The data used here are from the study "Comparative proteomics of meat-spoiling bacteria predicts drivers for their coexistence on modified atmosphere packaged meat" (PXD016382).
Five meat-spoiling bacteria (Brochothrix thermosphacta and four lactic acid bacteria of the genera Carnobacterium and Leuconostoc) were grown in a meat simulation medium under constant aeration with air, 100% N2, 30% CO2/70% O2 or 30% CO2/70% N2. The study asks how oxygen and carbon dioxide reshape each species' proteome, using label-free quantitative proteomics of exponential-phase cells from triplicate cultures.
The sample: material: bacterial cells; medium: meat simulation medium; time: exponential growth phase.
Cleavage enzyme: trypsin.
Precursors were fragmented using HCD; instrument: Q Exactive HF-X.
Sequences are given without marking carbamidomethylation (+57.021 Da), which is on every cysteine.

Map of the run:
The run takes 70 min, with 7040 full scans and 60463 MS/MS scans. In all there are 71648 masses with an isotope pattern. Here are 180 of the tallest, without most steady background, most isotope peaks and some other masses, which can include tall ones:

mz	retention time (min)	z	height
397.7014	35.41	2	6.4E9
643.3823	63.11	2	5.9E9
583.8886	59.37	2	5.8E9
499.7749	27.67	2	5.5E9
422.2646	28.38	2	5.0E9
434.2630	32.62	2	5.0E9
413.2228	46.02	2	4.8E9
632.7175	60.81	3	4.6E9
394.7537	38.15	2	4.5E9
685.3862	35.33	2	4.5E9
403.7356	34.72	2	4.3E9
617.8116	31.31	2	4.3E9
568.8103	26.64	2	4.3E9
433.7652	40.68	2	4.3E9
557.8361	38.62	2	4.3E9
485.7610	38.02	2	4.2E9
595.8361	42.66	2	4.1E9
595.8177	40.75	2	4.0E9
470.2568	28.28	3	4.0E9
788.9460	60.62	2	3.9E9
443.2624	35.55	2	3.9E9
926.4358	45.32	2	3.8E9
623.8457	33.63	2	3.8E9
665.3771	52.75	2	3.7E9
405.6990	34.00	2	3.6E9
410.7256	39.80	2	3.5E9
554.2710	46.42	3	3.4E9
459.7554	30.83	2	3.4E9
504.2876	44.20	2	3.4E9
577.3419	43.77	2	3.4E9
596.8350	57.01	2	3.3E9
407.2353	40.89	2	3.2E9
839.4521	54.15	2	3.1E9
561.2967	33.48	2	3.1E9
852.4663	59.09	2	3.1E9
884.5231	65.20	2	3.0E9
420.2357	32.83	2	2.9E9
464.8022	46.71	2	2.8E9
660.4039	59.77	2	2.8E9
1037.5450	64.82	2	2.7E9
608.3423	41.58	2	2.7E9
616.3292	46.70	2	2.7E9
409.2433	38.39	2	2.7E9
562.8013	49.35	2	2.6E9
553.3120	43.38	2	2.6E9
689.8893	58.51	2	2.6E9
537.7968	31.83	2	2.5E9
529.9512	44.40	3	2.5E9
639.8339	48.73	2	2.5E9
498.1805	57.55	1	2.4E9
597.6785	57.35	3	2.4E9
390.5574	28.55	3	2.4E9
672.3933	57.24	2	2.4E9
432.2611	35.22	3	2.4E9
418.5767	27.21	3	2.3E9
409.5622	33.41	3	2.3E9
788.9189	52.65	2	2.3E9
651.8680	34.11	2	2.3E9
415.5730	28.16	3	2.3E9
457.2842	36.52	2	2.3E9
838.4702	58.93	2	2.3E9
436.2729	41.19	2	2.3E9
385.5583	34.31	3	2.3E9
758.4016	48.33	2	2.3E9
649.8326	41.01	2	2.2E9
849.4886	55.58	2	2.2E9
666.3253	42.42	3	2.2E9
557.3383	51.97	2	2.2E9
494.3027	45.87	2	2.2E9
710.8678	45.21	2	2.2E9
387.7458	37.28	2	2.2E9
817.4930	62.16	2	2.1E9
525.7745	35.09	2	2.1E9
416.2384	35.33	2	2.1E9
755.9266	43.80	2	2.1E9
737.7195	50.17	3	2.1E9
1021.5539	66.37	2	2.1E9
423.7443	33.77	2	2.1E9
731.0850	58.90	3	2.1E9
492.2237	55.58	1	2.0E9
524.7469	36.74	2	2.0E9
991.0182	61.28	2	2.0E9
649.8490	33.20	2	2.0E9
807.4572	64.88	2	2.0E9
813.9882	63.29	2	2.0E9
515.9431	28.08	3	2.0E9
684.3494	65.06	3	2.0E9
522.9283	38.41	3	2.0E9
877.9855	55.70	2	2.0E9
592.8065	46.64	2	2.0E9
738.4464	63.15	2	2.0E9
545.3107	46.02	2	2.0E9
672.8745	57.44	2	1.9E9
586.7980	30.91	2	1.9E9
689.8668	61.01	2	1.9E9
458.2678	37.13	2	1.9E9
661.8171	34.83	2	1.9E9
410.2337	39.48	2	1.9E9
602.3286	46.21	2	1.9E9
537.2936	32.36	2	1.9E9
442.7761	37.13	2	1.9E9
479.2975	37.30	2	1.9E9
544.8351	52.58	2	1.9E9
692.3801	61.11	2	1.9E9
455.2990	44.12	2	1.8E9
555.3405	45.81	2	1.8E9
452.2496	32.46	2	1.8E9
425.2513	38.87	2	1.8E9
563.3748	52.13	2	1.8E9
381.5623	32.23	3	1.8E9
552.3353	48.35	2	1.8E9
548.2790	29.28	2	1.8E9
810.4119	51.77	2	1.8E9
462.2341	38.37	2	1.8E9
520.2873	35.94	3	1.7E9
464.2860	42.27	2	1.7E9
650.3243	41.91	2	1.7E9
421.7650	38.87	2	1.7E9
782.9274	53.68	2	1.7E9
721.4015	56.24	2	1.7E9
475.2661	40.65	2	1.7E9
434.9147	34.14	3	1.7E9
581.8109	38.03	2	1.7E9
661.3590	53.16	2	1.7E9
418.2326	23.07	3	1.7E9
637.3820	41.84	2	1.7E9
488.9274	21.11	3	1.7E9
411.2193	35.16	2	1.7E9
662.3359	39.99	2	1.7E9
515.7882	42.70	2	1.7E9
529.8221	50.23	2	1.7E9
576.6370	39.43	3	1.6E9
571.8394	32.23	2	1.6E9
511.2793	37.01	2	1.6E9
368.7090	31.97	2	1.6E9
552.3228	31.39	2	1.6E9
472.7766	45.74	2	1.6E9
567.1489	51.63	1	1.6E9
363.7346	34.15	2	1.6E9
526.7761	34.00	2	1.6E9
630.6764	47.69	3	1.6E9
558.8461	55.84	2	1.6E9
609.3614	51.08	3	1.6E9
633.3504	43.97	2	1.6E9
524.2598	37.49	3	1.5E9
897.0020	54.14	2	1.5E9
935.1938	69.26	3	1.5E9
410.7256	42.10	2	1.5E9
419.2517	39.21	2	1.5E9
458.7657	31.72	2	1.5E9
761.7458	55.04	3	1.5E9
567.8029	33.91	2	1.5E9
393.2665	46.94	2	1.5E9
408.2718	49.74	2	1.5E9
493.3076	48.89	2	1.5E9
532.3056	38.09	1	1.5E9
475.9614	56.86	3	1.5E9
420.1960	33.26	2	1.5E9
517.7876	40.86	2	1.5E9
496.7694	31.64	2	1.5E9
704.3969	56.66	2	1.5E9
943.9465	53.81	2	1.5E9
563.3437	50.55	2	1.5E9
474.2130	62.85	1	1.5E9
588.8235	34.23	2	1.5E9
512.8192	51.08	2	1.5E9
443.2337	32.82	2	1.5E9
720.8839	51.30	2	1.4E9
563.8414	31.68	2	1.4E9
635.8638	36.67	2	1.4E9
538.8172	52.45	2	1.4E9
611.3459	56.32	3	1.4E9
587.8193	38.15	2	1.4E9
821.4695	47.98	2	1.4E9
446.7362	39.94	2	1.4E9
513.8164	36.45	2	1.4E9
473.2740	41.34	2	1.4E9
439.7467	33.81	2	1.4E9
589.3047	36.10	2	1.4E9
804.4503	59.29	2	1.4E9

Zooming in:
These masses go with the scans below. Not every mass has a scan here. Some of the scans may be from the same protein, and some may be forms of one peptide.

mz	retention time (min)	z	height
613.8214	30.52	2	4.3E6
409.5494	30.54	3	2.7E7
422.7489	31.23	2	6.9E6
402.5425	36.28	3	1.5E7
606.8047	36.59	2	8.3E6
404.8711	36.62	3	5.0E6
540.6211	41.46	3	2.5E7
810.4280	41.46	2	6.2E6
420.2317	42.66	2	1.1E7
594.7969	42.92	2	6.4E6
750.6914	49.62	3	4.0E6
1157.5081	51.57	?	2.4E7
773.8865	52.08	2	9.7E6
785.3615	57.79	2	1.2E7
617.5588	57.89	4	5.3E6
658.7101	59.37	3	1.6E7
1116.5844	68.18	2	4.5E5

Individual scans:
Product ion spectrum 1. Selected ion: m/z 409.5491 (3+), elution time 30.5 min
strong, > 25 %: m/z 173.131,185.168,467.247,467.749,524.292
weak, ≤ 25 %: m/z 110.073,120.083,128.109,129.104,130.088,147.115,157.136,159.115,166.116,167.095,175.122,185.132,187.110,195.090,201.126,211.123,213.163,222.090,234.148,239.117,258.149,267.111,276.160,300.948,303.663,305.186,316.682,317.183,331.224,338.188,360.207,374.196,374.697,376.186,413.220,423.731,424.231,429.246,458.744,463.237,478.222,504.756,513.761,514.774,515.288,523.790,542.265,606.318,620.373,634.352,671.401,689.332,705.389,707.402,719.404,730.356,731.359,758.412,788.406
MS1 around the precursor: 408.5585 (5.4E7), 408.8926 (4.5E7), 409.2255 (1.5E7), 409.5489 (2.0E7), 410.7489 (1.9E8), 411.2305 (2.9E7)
What each peak is:
147.115,y1
276.160,y2
413.220,y3
542.265,y4
689.332,y5
788.406,y6
463.237,y7^2
513.761,y8^2
201.126,b2
129.104,y1-18
130.088,y1-17
258.149,y2-18
504.756,y8-18^2
173.131,a2
338.188,int THV
110.073,immonium H
120.083,immonium F
Peptide candidates:
* SITHVFEHEK [99%]

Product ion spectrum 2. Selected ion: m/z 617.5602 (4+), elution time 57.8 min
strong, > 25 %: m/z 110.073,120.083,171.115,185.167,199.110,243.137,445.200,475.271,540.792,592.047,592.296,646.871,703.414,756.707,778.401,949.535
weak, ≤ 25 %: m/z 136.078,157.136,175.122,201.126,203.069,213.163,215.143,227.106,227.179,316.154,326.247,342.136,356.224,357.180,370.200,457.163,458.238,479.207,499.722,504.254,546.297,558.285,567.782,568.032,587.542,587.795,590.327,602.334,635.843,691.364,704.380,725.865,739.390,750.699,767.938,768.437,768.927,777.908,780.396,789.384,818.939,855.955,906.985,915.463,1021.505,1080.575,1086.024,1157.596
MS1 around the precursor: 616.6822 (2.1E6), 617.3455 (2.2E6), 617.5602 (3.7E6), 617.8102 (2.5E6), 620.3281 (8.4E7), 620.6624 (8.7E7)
What each peak is:
175.122,y1
479.207,y4
592.296,y5
691.364,y6
778.401,y7
915.463,y8
458.238,y8^2
1157.596,y10
635.843,y11^2
704.380,y12^2
777.908,y13^2
855.955,y15^2
1021.505,y18^2
1086.024,y19^2
756.707,y20^3
567.782,y20^4
592.047,y21^4
199.110,b2
818.939,y14-17^2
171.115,a2
342.136,int PED
356.224,int ILE
457.163,int PEDD
110.073,immonium H
120.083,immonium F
568.032,y20^4 iso1
Peptide candidates:
* TPPEDDTGVFHILEHSVLCGSR isolated at M+1 [99%]

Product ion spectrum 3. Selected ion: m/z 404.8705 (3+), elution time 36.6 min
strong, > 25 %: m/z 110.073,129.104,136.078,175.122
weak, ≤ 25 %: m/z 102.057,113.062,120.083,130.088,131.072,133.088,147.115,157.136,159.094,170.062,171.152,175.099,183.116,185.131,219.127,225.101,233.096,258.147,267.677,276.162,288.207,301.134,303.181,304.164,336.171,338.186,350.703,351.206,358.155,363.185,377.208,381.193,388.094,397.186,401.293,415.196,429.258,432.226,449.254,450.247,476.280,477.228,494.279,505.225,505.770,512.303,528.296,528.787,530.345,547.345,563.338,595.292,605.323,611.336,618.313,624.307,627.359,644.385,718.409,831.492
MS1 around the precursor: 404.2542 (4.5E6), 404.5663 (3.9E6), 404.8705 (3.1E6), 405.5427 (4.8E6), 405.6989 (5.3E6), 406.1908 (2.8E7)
What each peak is:
175.122,y1
304.164,y2
432.226,y3
595.292,y4
301.134,b2
358.155,b3
505.225,b4
618.313,b5
415.196,y3-17
477.228,a4
102.057,immonium E
110.073,immonium H
120.083,immonium F
136.078,immonium Y
Peptide candidates:
* YHGFIYQER [99%]

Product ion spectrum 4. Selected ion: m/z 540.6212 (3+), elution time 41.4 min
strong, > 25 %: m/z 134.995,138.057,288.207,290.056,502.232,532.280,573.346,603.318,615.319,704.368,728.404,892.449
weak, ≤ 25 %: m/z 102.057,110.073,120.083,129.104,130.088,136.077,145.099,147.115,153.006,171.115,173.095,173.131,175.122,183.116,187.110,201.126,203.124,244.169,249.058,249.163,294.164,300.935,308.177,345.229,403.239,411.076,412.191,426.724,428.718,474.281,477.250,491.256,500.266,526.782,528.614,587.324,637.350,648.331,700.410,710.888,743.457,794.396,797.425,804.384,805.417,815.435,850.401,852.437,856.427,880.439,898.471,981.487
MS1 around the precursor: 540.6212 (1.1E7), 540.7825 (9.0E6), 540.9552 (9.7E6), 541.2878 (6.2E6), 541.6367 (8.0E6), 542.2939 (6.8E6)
What each peak is:
175.122,y1
288.207,y2
403.239,y3
532.280,y4
603.318,y5
704.368,y6
805.417,y7
892.449,y8
502.232,b4
615.319,b5
728.404,b6
815.435,b7
797.425,b7-18
898.471,b8-18
500.266,b9-18^2
587.324,a5
700.410,a6
145.099,int TA-28
173.095,int TA
173.131,int LS-28
183.116,int LS-18
201.126,int LS
102.057,immonium E
Peptide candidates:
* TRDEILSTTAEDIR [99%]

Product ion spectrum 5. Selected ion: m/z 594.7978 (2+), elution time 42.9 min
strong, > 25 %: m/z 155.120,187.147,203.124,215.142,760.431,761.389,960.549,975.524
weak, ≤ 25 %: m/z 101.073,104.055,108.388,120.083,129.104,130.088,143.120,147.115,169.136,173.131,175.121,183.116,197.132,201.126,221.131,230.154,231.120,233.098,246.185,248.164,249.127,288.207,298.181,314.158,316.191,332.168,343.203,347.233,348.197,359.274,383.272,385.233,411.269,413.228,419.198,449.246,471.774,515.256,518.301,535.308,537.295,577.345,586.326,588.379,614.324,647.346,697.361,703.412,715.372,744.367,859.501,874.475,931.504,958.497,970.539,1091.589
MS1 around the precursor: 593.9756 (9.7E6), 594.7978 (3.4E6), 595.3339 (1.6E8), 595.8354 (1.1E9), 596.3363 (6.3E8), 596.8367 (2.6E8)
What each peak is:
147.115,y1
419.198,b4
130.088,y1-17
120.083,immonium F
Peptide candidates:
* (pyro)-QGLHSPYFEK [60%]

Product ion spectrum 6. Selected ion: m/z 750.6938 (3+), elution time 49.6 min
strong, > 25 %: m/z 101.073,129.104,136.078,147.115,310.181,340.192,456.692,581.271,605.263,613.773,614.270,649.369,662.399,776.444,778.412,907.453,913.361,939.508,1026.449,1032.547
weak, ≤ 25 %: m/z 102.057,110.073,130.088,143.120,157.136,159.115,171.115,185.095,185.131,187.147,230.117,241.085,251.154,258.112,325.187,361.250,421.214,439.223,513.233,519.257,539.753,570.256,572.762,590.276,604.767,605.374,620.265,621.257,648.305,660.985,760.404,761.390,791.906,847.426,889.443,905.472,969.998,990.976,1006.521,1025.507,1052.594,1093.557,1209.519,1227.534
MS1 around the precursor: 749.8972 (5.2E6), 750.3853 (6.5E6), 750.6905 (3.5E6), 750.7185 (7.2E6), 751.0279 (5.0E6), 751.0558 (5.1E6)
What each peak is:
147.115,y1
310.181,y2
439.223,y3
649.369,y5
325.187,y5^2
778.412,y6
907.453,y7
1006.521,y8
1093.557,y9
258.112,b2
129.104,y1-18
130.088,y1-17
421.214,y3-18
760.404,y6-18
761.390,y6-17
889.443,y7-18
241.085,b2-17
620.265,b5-18
621.257,b5-17
913.361,b7-17
456.692,b7-18^2
1026.449,b8-17
513.233,b8-18^2
570.256,b9-18^2
1227.534,b10-17
613.773,b10-18^2
614.270,b10-17^2
101.073,a1
230.117,a2
340.192,int EPI
102.057,immonium E
110.073,immonium H
136.078,immonium Y
Peptide candidates:
* QEGWHYELNSVEEPIEYK [99%]

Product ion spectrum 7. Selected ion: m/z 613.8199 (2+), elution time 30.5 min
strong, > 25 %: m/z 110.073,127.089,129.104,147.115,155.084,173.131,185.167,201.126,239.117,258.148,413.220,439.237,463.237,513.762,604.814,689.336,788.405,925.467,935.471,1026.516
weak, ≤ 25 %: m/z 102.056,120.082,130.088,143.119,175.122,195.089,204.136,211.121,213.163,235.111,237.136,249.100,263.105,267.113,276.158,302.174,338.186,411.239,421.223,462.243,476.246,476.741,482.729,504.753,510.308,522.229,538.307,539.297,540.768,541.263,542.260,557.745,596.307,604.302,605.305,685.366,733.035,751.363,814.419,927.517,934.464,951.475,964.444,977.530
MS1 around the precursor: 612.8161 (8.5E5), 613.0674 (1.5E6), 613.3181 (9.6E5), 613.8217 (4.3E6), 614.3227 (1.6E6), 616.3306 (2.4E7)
Same neutral mass as scan 1, at another charge and at about the same time. The peaks in common include that scan's y1, y2, y3, y4, y5, y6, y7^2 and y8^2.
What each peak is:
147.115,y1
276.158,y2
413.220,y3
542.260,y4
689.336,y5
788.405,y6
925.467,y7
463.237,y7^2
1026.516,y8
513.762,y8^2
201.126,b2
302.174,b3
439.237,b4
538.307,b5
814.419,b7
951.475,b8
476.246,b8^2
540.768,b9^2
129.104,y1-18
130.088,y1-17
258.148,y2-18
504.753,y8-18^2
421.223,b4-18
173.131,a2
411.239,a4
510.308,a5
604.814,precursor-18^2
605.305,precursor-17^2
211.121,int TH-28
237.136,int HV
239.117,int TH
249.100,int EH-18
267.113,int EH
338.186,int THV
102.056,immonium E
110.073,immonium H
120.082,immonium F
Peptide candidates:
* SITHVFEHEK [99%]

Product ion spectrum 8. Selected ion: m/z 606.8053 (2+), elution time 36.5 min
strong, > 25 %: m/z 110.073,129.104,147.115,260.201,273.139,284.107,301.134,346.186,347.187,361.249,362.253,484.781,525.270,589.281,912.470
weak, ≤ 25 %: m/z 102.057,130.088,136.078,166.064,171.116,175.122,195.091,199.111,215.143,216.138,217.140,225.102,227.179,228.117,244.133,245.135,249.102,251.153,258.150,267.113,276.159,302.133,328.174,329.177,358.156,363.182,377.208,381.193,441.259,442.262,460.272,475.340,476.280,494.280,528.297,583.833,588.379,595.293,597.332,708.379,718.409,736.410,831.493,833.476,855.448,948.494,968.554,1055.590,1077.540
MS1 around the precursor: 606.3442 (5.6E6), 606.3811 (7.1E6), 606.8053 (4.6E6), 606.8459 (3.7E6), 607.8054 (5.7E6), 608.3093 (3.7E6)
Same neutral mass as scan 3, in a different charge state and at about the same time. The peaks in common include scan 3's b2, b3, y1 and y4.
What each peak is:
175.122,y1
595.293,y4
708.379,y5
855.448,y6
912.470,y7
525.270,y8^2
301.134,b2
358.156,b3
273.139,a2
102.057,immonium E
110.073,immonium H
136.078,immonium Y
Peptide candidates:
* YHGFIYQER [99%]

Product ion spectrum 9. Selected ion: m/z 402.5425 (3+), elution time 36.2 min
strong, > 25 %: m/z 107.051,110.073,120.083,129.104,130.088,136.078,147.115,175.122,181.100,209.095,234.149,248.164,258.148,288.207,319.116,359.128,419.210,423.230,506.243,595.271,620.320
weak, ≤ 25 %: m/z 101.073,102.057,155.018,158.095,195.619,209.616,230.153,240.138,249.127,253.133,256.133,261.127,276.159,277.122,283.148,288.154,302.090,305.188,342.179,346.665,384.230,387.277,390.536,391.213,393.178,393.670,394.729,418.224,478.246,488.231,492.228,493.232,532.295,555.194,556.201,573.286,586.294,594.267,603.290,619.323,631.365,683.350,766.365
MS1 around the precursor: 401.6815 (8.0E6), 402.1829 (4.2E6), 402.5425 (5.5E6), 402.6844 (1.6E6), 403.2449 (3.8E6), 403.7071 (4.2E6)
What each peak is:
147.115,y1
276.159,y2
423.230,y3
586.294,y4
683.350,y5
342.179,y5^2
620.320,b6
129.104,y1-18
130.088,y1-17
258.148,y2-18
418.224,b4-18
419.210,b4-17
209.616,b4-18^2
506.243,b5-17
253.133,b5-18^2
766.365,b7-17
101.073,a1
158.095,a2
249.127,int FE-28
261.127,int PY
277.122,int FE
102.057,immonium E
110.073,immonium H
120.083,immonium F
136.078,immonium Y
Peptide candidates:
* QGLHSPYFEK [99%]

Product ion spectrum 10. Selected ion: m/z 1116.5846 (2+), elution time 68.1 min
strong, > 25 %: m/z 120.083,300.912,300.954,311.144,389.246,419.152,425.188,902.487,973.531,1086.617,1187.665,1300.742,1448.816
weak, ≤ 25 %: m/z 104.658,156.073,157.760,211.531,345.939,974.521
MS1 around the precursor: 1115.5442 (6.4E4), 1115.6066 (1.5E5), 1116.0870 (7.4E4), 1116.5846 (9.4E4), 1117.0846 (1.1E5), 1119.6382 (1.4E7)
What each peak is:
389.246,y3
902.487,y8
973.531,y9
1086.617,y10
1187.665,y11
1300.742,y12
311.144,b2
425.188,b3
120.083,immonium F
Peptide candidates:
* FYNASNSFITLAGDLDILEK isolated at M+1 [90%]

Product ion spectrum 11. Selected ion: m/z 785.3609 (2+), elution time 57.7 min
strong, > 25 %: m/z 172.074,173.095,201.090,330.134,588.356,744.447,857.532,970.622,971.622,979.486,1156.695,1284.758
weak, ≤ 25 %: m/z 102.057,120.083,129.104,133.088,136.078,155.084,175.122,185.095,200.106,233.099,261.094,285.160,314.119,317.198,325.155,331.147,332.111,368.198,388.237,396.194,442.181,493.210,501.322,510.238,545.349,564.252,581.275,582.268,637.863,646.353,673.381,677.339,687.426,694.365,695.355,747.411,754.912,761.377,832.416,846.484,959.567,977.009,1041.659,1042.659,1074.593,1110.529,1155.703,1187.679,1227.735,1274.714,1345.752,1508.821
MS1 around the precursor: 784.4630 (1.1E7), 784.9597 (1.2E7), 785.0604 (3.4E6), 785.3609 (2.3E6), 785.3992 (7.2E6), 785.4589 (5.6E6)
What each peak is:
646.353,y6
761.377,y7
832.416,y8
979.486,y9
1110.529,y10
261.094,b2
129.104,y1-18
314.119,b3-18
442.181,b4-18
102.057,a1
233.099,a2
120.083,immonium F
Peptide candidates:
* EMAQMFADALEDAK [90%]
Further peaks fit a co-eluting peptide: GNLGANAILGVSIAAAR (2+, m/z 784.46): b2 172.074, y1 175.122, b3 285.160, y3 317.198, y4 388.237, y5 501.322, y6 588.356, y7 687.426, y8 744.447, y9 857.532, y10 970.622, y11 1041.659, y12 1155.703

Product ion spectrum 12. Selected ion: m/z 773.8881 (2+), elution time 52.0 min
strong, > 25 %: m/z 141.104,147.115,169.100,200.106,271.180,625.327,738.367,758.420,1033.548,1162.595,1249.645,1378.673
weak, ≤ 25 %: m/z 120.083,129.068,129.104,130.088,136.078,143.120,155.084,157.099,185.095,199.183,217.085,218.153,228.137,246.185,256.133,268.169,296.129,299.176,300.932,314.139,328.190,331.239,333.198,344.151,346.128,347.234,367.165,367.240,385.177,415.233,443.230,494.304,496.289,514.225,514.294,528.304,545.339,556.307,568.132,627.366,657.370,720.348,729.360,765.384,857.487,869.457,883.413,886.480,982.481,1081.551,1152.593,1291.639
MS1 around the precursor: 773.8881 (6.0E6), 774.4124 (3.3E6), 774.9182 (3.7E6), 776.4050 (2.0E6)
What each peak is:
147.115,y1
246.185,y2
347.234,y3
494.304,y4
657.370,y5
758.420,y6
886.480,y7
1033.548,y8
1162.595,y9
1291.639,y10
1378.673,y11
738.367,y12^2
169.100,b2
256.133,b3
385.177,b4
514.225,b5
129.104,y1-18
130.088,y1-17
869.457,y7-17
729.360,y12-18^2
367.165,b4-18
141.104,a2
228.137,a3
157.099,int PS-28
185.095,int PS
217.085,int SE
296.129,int PSE-18
314.139,int PSE
346.128,int SEE
120.083,immonium F
136.078,immonium Y
Peptide candidates:
* APSEEFQTYFTVK [99%]

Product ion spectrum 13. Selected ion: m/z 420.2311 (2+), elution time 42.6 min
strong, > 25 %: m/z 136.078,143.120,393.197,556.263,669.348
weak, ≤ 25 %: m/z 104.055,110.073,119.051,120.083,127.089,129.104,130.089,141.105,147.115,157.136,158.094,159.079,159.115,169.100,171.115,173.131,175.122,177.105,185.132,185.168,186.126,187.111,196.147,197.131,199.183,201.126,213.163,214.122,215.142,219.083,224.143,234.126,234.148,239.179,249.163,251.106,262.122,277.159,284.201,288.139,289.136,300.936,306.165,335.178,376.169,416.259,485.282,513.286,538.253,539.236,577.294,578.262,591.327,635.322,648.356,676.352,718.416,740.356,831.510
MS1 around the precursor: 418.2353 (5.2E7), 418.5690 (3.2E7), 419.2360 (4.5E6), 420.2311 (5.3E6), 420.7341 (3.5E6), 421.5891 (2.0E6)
What each peak is:
175.122,y1
306.165,y2
393.197,y3
556.263,y4
669.348,y5
335.178,y5^2
171.115,b2
284.201,b3
158.094,y1-17
289.136,y2-17
376.169,y3-17
538.253,y4-18
539.236,y4-17
143.120,a2
219.083,int SM
249.163,int IY-28
251.106,int YS
277.159,int IY
104.055,immonium M
136.078,immonium Y
Peptide candidates:
* GLIYSMR [98%]

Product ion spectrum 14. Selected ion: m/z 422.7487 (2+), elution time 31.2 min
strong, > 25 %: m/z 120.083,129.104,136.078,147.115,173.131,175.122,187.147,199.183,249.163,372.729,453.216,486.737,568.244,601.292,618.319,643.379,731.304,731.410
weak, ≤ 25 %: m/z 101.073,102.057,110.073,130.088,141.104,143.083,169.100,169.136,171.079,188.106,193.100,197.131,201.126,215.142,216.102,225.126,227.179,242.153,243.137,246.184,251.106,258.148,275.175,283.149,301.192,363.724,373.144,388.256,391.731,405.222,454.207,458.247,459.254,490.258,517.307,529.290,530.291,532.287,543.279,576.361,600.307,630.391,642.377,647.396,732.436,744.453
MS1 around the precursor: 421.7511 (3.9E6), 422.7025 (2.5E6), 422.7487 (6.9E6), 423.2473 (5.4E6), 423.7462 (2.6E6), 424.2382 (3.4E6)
What each peak is:
147.115,y1
246.184,y2
490.258,y4
618.319,y5
731.410,y6
227.179,b2
129.104,y1-18
130.088,y1-17
600.307,y5-18
601.292,y5-17
199.183,a2
101.073,immonium Q
102.057,immonium E
Peptide candidates:
* ILQDEVK [90%]

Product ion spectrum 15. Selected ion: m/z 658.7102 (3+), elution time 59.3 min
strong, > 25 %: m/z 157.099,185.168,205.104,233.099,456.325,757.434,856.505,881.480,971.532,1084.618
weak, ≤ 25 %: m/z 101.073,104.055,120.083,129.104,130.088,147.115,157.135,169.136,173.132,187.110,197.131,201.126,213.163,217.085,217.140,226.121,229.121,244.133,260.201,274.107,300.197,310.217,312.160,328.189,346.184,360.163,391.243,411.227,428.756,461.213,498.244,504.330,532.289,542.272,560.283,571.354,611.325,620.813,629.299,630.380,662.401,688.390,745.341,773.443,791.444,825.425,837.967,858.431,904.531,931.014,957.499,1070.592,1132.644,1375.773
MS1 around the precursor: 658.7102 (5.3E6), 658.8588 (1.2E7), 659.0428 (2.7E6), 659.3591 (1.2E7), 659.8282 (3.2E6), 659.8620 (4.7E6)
What each peak is:
147.115,y1
260.201,y2
391.243,y3
504.330,y4
662.401,y6
791.444,y7
904.531,y8
1132.644,y10
1375.773,y12
688.390,y12^2
773.443,y14^2
837.967,y15^2
881.480,y16^2
931.014,y17^2
213.163,b2
300.197,b3
957.499,b9
1070.592,b10
129.104,y1-18
130.088,y1-17
411.227,b4-18
185.168,a2
274.107,int SEG
104.055,immonium M
Peptide candidates:
* LVSEGIDKDLIESAIMLK [99%]
Further peaks fit a co-eluting peptide: TMLDVWDPVIK (2+, m/z 658.86): b2 233.099, b3 346.184, y4 456.325, b4 461.213, b5 560.283, y5 571.354, y6 757.434, y7 856.505, y8 971.532, y9 1084.618

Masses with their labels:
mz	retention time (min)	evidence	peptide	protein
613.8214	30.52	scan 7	SITHVFEHEK	Peptidase M16 (A0A1D2KBB4)
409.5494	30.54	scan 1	SITHVFEHEK	Peptidase M16 (A0A1D2KBB4)
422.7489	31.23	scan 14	ILQDEVK	Peptidase M16 (A0A1D2KBB4)
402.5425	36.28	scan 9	QGLHSPYFEK	Peptidase M16 (A0A1D2KBB4)
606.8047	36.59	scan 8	YHGFIYQER	Peptidase M16 (A0A1D2KBB4)
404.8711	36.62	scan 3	YHGFIYQER	Peptidase M16 (A0A1D2KBB4)
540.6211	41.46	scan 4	TRDEILSTTAEDIR	Peptidase M16 (A0A1D2KBB4)
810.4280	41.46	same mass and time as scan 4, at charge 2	TRDEILSTTAEDIR	Peptidase M16 (A0A1D2KBB4)
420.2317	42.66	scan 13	GLIYSMR	Peptidase M16 (A0A1D2KBB4)
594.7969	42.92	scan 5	(pyro)-QGLHSPYFEK (uncertain)	Peptidase M16 (A0A1D2KBB4), if the peptide is right
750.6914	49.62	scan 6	QEGWHYELNSVEEPIEYK	Peptidase M16 (A0A1D2KBB4)
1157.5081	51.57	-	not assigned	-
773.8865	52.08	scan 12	APSEEFQTYFTVK	Peptidase M16 (A0A1D2KBB4)
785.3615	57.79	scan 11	EMAQMFADALEDAK	Peptidase M16 (A0A1D2KBB4)
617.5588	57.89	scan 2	TPPEDDTGVFHILEHSVLCGSR isolated at M+1	Peptidase M16 (A0A1D2KBB4)
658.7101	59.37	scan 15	LVSEGIDKDLIESAIMLK	Peptidase M16 (A0A1D2KBB4)
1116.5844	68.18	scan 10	FYNASNSFITLAGDLDILEK isolated at M+1	Peptidase M16 (A0A1D2KBB4)

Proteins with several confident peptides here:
- Scans 1, 2, 3, 4, 6, 7, 8, 9, 10, 11, 12, 13, 14 and 15: 12 peptides of Peptidase M16 (CNY62_03405, A0A1D2KBB4). These scans cover residues 10-18, 26-35, 58-79, 145-162, 220-239, 375-392, 407-413, 439-448, 620-632, 635-641 and 924-951 of its 974 residues. Scan 5 may belong here too.